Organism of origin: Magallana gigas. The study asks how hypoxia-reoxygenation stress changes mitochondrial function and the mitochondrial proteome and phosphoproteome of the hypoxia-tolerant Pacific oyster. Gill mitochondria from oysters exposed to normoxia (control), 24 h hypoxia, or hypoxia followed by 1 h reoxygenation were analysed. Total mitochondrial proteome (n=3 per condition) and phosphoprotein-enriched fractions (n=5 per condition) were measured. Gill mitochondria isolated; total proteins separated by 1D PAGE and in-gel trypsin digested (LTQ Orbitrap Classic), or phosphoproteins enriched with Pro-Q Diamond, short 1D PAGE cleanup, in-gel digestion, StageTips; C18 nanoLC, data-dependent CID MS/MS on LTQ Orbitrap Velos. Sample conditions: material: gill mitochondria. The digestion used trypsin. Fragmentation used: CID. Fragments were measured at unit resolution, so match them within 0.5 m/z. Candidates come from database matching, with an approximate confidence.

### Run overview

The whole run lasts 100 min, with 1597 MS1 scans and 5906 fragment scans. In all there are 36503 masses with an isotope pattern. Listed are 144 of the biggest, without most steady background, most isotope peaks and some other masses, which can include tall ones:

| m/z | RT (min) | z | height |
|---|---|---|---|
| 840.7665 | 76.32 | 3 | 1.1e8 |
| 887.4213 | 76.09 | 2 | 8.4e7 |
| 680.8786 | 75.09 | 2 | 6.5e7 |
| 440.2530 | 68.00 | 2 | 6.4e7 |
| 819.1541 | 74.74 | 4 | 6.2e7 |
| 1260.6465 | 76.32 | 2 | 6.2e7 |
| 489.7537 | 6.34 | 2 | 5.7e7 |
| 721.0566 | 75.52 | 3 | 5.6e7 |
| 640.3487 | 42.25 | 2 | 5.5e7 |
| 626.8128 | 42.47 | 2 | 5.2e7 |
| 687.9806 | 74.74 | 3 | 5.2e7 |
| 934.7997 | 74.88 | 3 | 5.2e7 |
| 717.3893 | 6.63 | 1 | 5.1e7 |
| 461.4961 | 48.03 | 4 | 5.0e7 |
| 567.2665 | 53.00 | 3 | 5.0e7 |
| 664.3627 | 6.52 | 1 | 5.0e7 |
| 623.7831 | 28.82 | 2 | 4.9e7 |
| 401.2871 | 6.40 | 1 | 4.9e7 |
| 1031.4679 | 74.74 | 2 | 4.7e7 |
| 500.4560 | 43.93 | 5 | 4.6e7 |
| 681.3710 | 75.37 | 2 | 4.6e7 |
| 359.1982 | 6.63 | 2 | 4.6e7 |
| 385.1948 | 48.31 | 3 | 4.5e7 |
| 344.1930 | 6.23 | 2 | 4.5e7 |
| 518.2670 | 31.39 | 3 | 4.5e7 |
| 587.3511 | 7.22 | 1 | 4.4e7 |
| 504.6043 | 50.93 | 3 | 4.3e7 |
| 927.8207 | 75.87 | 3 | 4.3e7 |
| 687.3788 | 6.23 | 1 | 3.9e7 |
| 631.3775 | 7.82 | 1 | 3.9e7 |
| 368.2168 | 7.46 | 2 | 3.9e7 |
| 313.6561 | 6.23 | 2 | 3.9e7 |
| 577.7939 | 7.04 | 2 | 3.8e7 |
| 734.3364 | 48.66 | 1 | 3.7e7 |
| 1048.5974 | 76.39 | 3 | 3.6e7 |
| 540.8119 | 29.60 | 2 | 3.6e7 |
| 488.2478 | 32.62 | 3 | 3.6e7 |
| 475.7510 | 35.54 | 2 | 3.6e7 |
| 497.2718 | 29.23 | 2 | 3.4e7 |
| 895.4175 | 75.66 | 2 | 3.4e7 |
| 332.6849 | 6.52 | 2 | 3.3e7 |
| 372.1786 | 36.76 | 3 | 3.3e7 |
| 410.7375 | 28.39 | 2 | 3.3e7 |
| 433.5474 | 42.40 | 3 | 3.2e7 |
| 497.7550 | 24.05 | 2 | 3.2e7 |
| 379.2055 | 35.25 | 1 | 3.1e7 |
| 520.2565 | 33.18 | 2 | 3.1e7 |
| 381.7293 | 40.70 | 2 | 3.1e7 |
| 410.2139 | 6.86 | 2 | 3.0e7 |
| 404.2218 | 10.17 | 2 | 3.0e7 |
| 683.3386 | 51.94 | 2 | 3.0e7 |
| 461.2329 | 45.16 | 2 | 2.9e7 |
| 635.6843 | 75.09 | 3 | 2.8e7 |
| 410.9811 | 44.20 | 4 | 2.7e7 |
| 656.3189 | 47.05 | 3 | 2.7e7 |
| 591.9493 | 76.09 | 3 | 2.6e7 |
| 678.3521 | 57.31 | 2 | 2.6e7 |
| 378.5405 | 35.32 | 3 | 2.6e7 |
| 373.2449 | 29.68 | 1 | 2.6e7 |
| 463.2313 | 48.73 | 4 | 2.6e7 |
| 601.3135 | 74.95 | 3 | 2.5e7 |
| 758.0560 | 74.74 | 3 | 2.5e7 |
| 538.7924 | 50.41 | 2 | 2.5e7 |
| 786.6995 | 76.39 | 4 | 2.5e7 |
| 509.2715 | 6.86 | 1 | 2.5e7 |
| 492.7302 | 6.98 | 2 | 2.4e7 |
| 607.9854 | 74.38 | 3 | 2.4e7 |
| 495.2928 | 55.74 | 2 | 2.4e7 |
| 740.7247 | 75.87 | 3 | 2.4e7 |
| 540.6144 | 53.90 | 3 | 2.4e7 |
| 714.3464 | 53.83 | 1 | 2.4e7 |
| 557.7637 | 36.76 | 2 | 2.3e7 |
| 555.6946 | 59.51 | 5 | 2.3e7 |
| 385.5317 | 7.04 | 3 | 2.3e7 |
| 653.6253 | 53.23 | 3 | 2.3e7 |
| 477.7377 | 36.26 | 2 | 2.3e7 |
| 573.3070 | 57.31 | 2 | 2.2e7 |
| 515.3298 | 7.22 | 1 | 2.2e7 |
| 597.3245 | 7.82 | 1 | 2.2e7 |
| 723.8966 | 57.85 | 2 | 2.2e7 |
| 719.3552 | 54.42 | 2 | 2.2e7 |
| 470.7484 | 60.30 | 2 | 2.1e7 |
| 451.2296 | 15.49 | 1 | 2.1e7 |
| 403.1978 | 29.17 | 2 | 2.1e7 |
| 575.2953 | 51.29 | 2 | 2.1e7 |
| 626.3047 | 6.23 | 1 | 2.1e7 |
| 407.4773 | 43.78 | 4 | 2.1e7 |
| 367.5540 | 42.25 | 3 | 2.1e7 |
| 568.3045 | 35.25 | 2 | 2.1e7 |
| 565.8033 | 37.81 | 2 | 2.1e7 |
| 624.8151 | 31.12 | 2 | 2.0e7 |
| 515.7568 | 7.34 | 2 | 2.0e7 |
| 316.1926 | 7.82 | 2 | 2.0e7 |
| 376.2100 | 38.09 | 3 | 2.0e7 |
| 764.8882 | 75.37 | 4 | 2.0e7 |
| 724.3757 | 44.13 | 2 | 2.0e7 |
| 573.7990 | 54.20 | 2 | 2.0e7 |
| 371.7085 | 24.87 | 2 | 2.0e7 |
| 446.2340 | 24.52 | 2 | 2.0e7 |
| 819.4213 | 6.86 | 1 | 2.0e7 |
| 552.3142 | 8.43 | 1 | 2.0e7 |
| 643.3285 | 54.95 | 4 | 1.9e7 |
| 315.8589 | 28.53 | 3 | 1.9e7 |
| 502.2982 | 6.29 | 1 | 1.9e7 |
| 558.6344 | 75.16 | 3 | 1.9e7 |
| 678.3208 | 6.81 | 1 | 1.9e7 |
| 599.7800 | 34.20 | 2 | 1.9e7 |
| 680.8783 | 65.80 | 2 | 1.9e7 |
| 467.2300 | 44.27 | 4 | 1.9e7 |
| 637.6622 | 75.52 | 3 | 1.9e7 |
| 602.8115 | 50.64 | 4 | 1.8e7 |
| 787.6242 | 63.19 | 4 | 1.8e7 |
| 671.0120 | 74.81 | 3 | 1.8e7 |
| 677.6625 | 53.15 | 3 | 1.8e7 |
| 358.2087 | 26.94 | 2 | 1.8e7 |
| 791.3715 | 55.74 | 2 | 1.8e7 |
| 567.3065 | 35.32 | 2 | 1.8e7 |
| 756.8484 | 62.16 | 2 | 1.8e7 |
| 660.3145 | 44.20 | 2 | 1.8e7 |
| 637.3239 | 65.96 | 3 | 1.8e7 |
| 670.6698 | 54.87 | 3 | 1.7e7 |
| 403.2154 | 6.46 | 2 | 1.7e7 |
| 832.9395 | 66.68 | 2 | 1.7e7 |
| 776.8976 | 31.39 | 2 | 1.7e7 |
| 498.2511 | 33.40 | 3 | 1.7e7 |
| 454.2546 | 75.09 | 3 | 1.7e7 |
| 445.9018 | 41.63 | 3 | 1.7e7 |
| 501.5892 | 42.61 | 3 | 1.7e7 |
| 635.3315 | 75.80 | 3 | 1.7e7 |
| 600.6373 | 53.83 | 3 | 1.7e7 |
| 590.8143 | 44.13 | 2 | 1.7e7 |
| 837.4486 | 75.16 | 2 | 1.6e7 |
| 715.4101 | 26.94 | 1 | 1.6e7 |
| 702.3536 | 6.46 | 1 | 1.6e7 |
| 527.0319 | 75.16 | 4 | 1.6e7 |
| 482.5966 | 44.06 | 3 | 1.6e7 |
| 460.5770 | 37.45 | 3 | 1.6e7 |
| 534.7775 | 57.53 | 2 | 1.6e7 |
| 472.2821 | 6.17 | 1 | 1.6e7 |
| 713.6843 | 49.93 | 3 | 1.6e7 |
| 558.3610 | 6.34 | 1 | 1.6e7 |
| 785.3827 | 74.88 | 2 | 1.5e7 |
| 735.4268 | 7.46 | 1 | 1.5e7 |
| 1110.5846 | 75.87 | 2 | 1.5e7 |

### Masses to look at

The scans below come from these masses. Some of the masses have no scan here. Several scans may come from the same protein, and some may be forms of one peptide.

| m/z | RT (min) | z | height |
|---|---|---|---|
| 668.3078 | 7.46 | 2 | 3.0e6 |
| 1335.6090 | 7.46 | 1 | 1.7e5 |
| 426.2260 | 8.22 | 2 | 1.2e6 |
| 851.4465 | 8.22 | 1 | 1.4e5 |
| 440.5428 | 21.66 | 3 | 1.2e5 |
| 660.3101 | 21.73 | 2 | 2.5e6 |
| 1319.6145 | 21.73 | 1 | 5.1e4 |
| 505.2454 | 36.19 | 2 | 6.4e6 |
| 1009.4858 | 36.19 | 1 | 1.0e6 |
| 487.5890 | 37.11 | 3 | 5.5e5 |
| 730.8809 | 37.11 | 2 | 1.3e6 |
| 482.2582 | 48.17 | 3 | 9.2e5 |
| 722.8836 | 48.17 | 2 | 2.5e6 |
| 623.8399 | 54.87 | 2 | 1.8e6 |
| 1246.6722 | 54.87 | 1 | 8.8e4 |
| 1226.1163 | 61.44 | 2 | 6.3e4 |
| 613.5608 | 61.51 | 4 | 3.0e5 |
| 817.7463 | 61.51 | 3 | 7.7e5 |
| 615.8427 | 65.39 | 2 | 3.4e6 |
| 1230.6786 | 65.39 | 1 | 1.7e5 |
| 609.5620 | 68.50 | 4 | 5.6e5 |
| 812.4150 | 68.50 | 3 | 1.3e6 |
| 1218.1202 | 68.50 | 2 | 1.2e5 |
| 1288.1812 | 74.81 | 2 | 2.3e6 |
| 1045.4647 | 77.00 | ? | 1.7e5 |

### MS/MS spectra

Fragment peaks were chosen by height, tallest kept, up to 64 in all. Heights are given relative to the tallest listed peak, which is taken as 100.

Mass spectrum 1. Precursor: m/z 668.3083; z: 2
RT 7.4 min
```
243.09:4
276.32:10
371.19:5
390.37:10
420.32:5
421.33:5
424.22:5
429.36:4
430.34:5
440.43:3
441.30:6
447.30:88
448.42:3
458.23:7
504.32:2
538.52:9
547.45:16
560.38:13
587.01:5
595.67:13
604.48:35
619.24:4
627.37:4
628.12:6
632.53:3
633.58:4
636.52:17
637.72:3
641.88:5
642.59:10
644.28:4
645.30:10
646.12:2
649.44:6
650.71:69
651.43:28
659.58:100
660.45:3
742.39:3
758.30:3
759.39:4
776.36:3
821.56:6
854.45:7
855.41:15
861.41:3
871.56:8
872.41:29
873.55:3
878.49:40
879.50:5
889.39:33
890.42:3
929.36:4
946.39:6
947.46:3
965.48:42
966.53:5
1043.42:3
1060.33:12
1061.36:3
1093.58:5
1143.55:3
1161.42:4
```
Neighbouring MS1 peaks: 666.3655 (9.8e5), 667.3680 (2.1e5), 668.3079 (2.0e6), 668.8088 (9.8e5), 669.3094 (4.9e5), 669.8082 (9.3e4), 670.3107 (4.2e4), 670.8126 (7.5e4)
Best match: GANQSGM(ox)NIGNTR (almost certain)
Identified fragments: 659.58 is p-18^2, 447.30 is y4, 965.48 is y9, 878.49 is y8, 604.48 is y11^2, 889.39 is b9, 872.41 is b9-17, 547.45 is y10^2, 560.38 is y5, 390.37 is y3, 276.32 is y2, 645.30 is b7-17, 538.52 is y10-18^2, 871.56 is b9-18, 458.23 is b5, 821.56 is y7, 946.39 is b10, 441.30 is b5-17, 371.19 is b4, 966.53 is y9 M+1, 879.50 is y8 M+1, 1093.58 is y10, 243.09 is b3, 644.28 is b7-18, 429.36 is y4-18, 1161.42 is b12, 929.36 is b10-17, 759.39 is b8-17, 1043.42 is b11-17, 890.42 is b9 M+1, 448.42 is y4 M+1, 776.36 is b8, 873.55 is b9-17 M+1, 1143.55 is b12-18, 758.30 is b8-18, 646.12 is b7-17 M+1

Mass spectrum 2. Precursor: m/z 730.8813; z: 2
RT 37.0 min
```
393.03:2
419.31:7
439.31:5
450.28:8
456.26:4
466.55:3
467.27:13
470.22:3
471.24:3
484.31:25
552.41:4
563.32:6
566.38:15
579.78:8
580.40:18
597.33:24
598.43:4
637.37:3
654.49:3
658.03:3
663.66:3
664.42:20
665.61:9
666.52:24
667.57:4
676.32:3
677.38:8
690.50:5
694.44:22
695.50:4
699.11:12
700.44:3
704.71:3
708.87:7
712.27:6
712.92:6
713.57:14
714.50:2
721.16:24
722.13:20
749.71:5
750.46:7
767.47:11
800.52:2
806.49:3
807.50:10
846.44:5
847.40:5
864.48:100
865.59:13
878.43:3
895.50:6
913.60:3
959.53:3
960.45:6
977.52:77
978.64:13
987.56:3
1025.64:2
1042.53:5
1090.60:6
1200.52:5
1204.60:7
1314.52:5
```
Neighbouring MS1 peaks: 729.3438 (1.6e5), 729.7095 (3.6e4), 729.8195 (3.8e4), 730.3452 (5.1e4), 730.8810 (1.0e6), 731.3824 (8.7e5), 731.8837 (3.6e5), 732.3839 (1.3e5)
Best match: AGQNIIGLQM(ox)GTNK (almost certain)
Identified fragments: 864.48 is y8, 977.52 is y9, 484.31 is b5, 597.33 is b6, 694.44 is y6, 580.40 is b6-17, 566.38 is y5, 978.64 is y9 M+1, 865.59 is y8 M+1, 467.27 is b5-17, 767.47 is b8, 807.50 is y7, 677.38 is y6-17, 750.46 is b8-17, 419.31 is y4, 1204.60 is y11, 1090.60 is y10, 960.45 is y9-17, 895.50 is b9, 1042.53 is b10, 846.44 is y8-18, 598.43 is b6 M+1, 456.26 is a5, 654.49 is b7, 637.37 is b7-17, 959.53 is y9-18, 676.32 is y6-18, 878.43 is b9-17, 1025.64 is b10-17

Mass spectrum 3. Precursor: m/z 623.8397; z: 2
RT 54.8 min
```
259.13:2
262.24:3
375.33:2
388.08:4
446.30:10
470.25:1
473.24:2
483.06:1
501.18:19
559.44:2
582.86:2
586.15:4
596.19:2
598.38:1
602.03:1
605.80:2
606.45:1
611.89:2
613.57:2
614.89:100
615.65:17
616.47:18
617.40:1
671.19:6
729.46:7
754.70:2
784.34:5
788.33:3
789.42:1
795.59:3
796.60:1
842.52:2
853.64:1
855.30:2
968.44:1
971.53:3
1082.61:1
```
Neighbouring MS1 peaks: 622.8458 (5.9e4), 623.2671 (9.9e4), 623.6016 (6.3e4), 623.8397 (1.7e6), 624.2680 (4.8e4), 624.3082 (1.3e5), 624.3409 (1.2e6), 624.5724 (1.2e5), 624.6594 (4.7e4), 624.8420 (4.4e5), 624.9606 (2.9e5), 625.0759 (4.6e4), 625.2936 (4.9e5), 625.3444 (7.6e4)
Best match: QM(ox)ELIGLAIDK (almost certain)
Identified fragments: 614.89 is p-18^2, 501.18 is b4-17, 616.47 is y6, 446.30 is y4, 729.46 is y7, 784.34 is b7-17, 388.08 is b3-17, 971.53 is y9, 262.24 is y2, 375.33 is y3, 617.40 is y6 M+1

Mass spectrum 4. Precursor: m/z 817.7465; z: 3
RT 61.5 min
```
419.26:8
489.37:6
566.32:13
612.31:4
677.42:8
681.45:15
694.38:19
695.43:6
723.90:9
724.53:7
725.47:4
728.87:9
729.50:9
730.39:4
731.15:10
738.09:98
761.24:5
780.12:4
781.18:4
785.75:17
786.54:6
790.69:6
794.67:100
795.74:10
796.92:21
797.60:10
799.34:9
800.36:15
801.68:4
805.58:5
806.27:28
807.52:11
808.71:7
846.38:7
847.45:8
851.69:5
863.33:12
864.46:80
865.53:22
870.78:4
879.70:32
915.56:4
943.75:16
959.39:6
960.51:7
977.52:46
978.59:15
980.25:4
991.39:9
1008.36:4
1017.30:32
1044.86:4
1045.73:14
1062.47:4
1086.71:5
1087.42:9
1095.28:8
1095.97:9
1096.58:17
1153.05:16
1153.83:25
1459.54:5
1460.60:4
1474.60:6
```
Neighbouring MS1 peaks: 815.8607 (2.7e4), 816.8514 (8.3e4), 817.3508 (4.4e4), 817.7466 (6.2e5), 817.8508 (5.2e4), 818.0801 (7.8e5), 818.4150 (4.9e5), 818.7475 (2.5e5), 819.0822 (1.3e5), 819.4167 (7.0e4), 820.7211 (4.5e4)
Compared with scan 2, the neutral mass is about 990.47 Da heavier. The peaks in common include that scan's y4, y5, y6, y7, y8 and y9.
Best match: DFTEEQLKAGQNIIGLQM(ox)GTNK (almost certain)
Identified fragments: 794.67 is b14^2, 738.09 is b13^2, 864.46 is y8, 977.52 is y9, 879.70 is b16^2, 1017.30 is b18^2, 865.53 is y8 M+1, 694.38 is y6, 1153.05 is b21^2, 943.75 is b17^2, 681.45 is b12^2, 978.59 is y9 M+1, 1045.73 is b19^2, 566.32 is y5, 863.33 is b7, 807.52 is y7, 731.15 is y14^2, 1095.97 is b20^2, 728.87 is b13-18^2, 991.39 is b8, 677.42 is y6-17, 1095.28 is y20^2, 847.45 is y8-17, 419.26 is y4, 960.51 is y9-17, 808.71 is y7 M+1, 489.37 is y9^2, 851.69 is y16^2, 1062.47 is b9, 1044.86 is y19^2, 980.25 is y18^2, 915.56 is y17^2

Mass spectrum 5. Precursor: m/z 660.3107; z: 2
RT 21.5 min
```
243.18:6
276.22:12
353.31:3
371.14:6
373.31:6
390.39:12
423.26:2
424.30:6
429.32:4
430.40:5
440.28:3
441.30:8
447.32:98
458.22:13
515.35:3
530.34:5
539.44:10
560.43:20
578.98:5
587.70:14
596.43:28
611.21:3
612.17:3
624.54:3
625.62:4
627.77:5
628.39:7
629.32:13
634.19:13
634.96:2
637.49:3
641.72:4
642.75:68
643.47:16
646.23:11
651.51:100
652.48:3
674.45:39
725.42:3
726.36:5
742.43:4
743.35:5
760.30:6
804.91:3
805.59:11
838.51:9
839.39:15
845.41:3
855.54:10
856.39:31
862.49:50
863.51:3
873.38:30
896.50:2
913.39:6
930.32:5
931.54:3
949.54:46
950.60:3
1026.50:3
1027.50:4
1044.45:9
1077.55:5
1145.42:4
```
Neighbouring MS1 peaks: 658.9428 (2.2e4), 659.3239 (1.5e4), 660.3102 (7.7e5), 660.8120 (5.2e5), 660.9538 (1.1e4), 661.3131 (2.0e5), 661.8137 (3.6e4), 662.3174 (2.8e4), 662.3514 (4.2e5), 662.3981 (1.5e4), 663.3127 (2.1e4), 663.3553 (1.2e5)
Relative to scan 1, this peptide measures about 16.00 Da lighter. Recurring here: scan 1's b3, b4, b5, y2, y3, y4 and y5. Shifted by that mass: that scan's b8 to 760.30, b9 to 873.38, y7 to 805.59, y8 to 862.49, y9 to 949.54.
Best match: GANQSGMNIGNTR (almost certain)
Identified fragments: 651.51 is p-18^2, 447.32 is y4, 862.49 is y8, 949.54 is y9, 674.45 is y6, 856.39 is b9-17, 873.38 is b9, 596.43 is y11^2, 560.43 is y5, 458.22 is b5, 629.32 is b7-17, 390.39 is y3, 276.22 is y2, 805.59 is y7, 646.23 is b7, 539.44 is y10^2, 855.54 is b9-18, 1044.45 is b11, 441.30 is b5-17, 628.39 is b7-18, 371.14 is b4, 760.30 is b8, 913.39 is b10-17, 373.31 is y3-17, 243.18 is b3, 743.35 is b8-17, 1077.55 is y10, 429.32 is y4-18, 742.43 is b8-18, 1027.50 is b11-17, 440.28 is b5-18, 515.35 is b6, 863.51 is y8 M+1, 1026.50 is b11-18, 950.60 is y9 M+1, 353.31 is b4-18

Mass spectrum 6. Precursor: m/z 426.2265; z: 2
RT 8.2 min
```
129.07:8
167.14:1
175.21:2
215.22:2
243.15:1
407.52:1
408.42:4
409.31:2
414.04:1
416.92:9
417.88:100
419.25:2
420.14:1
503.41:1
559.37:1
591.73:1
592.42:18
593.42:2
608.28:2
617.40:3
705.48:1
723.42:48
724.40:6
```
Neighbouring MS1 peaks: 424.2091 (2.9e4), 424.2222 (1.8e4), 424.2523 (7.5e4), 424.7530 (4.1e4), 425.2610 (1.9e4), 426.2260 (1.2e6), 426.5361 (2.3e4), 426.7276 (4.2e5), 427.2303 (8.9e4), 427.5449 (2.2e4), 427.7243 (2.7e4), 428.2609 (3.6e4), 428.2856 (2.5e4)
Best match: KMGAYGPK (almost certain)
Identified fragments: 723.42 is y7, 592.42 is y6, 416.92 is p-18^2, 129.07 is y1-18, 724.40 is y7 M+1, 593.42 is y6 M+1

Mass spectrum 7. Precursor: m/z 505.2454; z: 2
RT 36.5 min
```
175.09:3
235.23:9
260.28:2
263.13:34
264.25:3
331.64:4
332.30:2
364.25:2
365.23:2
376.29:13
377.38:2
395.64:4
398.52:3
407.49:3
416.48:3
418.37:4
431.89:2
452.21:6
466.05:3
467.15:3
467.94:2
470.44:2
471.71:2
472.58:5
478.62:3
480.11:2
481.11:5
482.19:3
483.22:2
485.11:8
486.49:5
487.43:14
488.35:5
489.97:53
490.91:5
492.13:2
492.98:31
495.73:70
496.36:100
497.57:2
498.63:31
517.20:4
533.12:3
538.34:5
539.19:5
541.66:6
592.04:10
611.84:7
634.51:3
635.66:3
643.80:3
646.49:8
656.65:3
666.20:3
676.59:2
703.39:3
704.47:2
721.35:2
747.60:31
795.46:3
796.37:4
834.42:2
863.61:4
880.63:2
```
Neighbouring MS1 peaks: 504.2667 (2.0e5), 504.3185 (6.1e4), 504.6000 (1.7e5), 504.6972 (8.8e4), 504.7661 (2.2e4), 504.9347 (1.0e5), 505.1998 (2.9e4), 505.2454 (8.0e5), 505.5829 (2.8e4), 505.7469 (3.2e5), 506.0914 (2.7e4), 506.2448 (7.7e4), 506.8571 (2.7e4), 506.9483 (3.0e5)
Best match: DFTEEQLK (highly likely)
Identified fragments: 496.36 is p-18^2, 263.13 is b2, 747.60 is y6, 235.23 is a2, 646.49 is y5, 863.61 is b7, 364.25 is b3, 260.28 is y2

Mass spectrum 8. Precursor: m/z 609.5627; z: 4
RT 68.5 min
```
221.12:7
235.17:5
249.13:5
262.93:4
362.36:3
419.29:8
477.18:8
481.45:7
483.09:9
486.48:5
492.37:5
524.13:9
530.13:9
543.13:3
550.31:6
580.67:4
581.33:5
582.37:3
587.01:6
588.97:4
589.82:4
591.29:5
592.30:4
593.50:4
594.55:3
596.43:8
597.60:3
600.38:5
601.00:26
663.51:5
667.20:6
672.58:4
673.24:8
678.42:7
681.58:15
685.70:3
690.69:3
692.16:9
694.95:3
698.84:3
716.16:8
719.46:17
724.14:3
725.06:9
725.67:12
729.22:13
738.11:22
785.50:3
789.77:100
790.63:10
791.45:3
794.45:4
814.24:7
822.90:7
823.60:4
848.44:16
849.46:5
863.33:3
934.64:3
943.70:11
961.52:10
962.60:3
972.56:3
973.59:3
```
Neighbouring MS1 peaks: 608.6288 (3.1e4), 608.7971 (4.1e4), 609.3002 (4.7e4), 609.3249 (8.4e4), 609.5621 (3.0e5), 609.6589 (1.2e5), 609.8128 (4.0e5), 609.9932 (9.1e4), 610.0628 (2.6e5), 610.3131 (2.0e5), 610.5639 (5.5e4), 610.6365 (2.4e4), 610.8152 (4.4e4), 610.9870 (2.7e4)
Compared with scan 4, this peptide measures about 16.00 Da lighter. The peaks in common include scan 4's b7, b12^2, b13^2, b14^2, b17^2 and y4. Shifted by that mass: scan 4's y5 to 550.31, y8 to 848.44, y9 to 961.52.
Best match: DFTEEQLKAGQNIIGLQMGTNK (almost certain)
Identified fragments: 738.11 is b13^2, 848.44 is y8, 681.58 is b12^2, 943.70 is b17^2, 961.52 is y9, 725.06 is y20^3, 419.29 is y4, 550.31 is y5, 235.17 is a2, 849.46 is y8 M+1, 794.45 is b14^2, 962.60 is y9 M+1, 362.36 is y3, 863.33 is b7

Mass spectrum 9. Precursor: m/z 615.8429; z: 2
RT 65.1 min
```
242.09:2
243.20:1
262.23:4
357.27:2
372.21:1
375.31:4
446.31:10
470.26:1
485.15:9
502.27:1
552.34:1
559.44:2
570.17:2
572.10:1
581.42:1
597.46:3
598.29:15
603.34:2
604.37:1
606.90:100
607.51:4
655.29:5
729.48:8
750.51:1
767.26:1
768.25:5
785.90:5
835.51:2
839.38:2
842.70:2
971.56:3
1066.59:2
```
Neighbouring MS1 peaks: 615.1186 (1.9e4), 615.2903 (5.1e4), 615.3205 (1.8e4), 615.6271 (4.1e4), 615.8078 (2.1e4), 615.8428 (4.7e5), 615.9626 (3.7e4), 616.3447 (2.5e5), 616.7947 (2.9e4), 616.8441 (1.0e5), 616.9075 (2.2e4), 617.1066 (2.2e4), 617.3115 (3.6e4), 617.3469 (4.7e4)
Relative to scan 3, this peptide measures about 15.99 Da lighter. Shared peaks include that scan's y2, y3, y4, y7 and y9.
Best match: QMELIGLAIDK (almost certain)
Identified fragments: 606.90 is p-18^2, 598.29 is b5-17, 446.31 is y4, 485.15 is b4-17, 729.48 is y7, 655.29 is b6-17, 262.23 is y2, 375.31 is y3, 971.56 is y9, 597.46 is b5-18, 839.38 is b8-17, 357.27 is y3-18, 242.09 is b2-18, 842.70 is y8, 1066.59 is b10-18, 372.21 is b3-17, 502.27 is b4

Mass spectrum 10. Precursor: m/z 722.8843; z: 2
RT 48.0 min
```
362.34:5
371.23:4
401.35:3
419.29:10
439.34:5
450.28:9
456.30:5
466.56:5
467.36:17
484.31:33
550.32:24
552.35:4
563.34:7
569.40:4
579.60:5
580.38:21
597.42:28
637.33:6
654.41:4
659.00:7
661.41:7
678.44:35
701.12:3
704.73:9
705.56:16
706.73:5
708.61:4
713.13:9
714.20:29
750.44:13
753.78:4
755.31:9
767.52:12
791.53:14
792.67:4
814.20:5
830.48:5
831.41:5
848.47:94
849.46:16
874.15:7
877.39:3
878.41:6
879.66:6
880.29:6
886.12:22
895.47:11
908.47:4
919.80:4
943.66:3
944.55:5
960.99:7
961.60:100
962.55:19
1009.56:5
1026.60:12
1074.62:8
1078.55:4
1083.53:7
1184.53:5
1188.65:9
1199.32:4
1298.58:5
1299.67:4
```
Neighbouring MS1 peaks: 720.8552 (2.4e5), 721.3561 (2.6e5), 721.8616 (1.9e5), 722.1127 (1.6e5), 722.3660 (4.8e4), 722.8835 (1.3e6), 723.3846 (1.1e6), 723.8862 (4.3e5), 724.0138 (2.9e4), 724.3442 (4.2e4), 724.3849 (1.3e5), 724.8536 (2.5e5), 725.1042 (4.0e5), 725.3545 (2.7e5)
Compared with scan 2, the neutral mass is about 15.99 Da lighter. Recurring here: scan 2's b5, b6, b7, b8, b9 and y4. Moved by the same mass: that scan's b10 to 1026.60, y5 to 550.32, y6 to 678.44, y7 to 791.53, y8 to 848.47.
Best match: AGQNIIGLQMGTNK (almost certain)
Identified fragments: 961.60 is y9, 848.47 is y8, 678.44 is y6, 484.31 is b5, 714.20 is p-18^2, 597.42 is b6, 550.32 is y5, 580.38 is b6-17, 962.55 is y9 M+1, 467.36 is b5-17, 849.46 is y8 M+1, 791.53 is y7, 750.44 is b8-17, 767.52 is b8, 1026.60 is b10, 895.47 is b9, 419.29 is y4, 1188.65 is y11, 1074.62 is y10, 659.00 is y12^2, 1083.53 is b11, 661.41 is y6-17, 637.33 is b7-17, 362.34 is y3, 456.30 is a5, 831.41 is y8-17, 944.55 is y9-17, 1184.53 is b12, 1009.56 is b10-17, 830.48 is y8-18, 569.40 is a6, 371.23 is b4, 654.41 is b7, 792.67 is y7 M+1, 401.35 is y4-18

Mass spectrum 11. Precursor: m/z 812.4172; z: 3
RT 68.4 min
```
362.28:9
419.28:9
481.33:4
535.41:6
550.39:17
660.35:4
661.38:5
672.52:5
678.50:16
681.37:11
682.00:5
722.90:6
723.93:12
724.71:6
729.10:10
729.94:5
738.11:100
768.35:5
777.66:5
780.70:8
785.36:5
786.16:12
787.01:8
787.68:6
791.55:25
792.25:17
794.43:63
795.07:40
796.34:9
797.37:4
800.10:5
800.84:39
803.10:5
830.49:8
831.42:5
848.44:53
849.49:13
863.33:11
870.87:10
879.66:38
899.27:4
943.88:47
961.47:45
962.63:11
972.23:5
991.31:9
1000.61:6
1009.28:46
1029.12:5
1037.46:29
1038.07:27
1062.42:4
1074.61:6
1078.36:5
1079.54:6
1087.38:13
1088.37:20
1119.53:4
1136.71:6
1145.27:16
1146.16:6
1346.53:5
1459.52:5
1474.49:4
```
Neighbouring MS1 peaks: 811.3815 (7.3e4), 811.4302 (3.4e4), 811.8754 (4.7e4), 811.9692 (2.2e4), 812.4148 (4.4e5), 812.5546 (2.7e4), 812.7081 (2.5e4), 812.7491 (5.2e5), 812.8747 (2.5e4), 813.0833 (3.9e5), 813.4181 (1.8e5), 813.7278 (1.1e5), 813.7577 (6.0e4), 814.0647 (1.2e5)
The same neutral mass as scan 8, in a different charge state and at about the same time. The peaks in common include that scan's b13^2, b14^2, b17^2, y3, y4, y5, y8 and y9.
Best match: DFTEEQLKAGQNIIGLQMGTNK (almost certain)
Identified fragments: 738.11 is b13^2, 794.43 is b14^2, 848.44 is y8, 943.88 is b17^2, 1009.28 is b18^2, 961.47 is y9, 879.66 is b16^2, 1037.46 is b19^2, 791.55 is y7, 1088.37 is b20^2, 550.39 is y5, 1145.27 is b21^2, 678.50 is y6, 1087.38 is y20^2, 849.49 is y8 M+1, 962.63 is y9 M+1, 863.33 is b7, 681.37 is b12^2, 870.87 is b16-18^2 or b16-17^2, 729.10 is b13-18^2, 362.28 is y3, 419.28 is y4, 991.31 is b8, 830.49 is y8-18, 1074.61 is y10, 722.90 is y14^2, 972.23 is y18^2, 661.38 is y6-17, 672.52 is b12-18^2, 1062.42 is b9, 481.33 is y9^2, 660.35 is y6-18, 1119.53 is b10

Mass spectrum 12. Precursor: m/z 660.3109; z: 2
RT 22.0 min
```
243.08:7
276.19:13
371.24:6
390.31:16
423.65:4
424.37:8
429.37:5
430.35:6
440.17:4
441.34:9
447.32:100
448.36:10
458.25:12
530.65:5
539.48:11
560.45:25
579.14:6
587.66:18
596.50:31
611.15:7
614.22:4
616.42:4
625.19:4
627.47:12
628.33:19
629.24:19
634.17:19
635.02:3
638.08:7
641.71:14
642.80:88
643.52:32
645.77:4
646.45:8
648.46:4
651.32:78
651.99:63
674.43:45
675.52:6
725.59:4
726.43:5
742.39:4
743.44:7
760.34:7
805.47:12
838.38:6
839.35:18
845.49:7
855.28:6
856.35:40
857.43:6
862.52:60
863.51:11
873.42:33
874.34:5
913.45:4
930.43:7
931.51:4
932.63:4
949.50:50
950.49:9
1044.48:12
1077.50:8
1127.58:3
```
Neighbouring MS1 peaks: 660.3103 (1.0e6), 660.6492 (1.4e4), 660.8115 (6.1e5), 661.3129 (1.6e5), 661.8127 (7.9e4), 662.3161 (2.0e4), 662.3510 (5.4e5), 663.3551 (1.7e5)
The same precursor as scan 5. Shared peaks include that scan's y5, y6, y7, y8, y9, y10, y10^2 and y11^2.
Best match: GANQSGMNIGNTR (almost certain)
Identified fragments: 447.32 is y4, 651.32 is p-18^2, 862.52 is y8, 949.50 is y9, 674.43 is y6, 873.42 is b9, 596.50 is y11^2, 560.45 is y5, 628.33 is b7-18, 390.31 is y3, 276.19 is y2, 1044.48 is b11, 458.25 is b5, 805.47 is y7, 863.51 is y8 M+1, 539.48 is y10^2, 448.36 is y4 M+1, 950.49 is y9 M+1, 441.34 is b5-17, 646.45 is b7, 1077.50 is y10, 743.44 is b8-17, 930.43 is b10, 243.08 is b3, 760.34 is b8, 371.24 is b4, 675.52 is y6 M+1, 874.34 is b9 M+1, 429.37 is y4-18, 913.45 is b10-17, 440.17 is b5-18, 742.39 is b8-18, 1127.58 is b12-18

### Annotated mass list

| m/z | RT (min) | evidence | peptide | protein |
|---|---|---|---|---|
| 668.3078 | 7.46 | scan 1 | GANQSGM(ox)NIGNTR | Transgelin (K1PFT9) |
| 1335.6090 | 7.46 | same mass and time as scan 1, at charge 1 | GANQSGM(ox)NIGNTR | Transgelin (K1PFT9) |
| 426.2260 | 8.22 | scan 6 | KMGAYGPK | Transgelin (K1PFT9) |
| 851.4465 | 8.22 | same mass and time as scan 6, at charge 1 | KMGAYGPK | Transgelin (K1PFT9) |
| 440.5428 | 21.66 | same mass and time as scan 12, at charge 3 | GANQSGMNIGNTR | Transgelin (K1PFT9) |
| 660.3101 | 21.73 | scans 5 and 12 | GANQSGMNIGNTR | Transgelin (K1PFT9) |
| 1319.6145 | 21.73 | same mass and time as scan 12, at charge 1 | GANQSGMNIGNTR | Transgelin (K1PFT9) |
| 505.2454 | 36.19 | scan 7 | DFTEEQLK | Transgelin (K1PFT9) |
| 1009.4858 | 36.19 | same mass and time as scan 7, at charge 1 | DFTEEQLK | Transgelin (K1PFT9) |
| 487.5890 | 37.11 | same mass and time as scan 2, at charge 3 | AGQNIIGLQM(ox)GTNK | Transgelin (K1PFT9) |
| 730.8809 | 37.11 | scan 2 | AGQNIIGLQM(ox)GTNK | Transgelin (K1PFT9) |
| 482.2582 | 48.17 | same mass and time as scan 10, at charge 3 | AGQNIIGLQMGTNK | Transgelin (K1PFT9) |
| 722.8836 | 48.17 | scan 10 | AGQNIIGLQMGTNK | Transgelin (K1PFT9) |
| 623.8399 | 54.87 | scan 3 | QM(ox)ELIGLAIDK | Transgelin (K1PFT9) |
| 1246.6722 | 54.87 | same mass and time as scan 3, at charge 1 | QM(ox)ELIGLAIDK | Transgelin (K1PFT9) |
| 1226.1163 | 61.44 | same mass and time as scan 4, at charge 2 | DFTEEQLKAGQNIIGLQM(ox)GTNK | Transgelin (K1PFT9) |
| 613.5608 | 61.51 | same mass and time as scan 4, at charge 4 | DFTEEQLKAGQNIIGLQM(ox)GTNK | Transgelin (K1PFT9) |
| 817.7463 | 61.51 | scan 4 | DFTEEQLKAGQNIIGLQM(ox)GTNK | Transgelin (K1PFT9) |
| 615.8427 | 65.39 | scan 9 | QMELIGLAIDK | Transgelin (K1PFT9) |
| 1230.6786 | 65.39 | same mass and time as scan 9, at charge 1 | QMELIGLAIDK | Transgelin (K1PFT9) |
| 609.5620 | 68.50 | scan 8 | DFTEEQLKAGQNIIGLQMGTNK | Transgelin (K1PFT9) |
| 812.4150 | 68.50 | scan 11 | DFTEEQLKAGQNIIGLQMGTNK | Transgelin (K1PFT9) |
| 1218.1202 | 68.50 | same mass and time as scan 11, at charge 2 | DFTEEQLKAGQNIIGLQMGTNK | Transgelin (K1PFT9) |
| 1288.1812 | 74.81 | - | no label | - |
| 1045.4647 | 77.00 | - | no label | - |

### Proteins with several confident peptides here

- Scans 1, 2, 3, 4, 5, 6, 7, 8, 9, 10, 11 and 12: 6 peptides of Transgelin (CGI_10006016, K1PFT9, Magallana gigas). These scans cover residues 88-98, 134-141 and 149-183 of its 187 residues.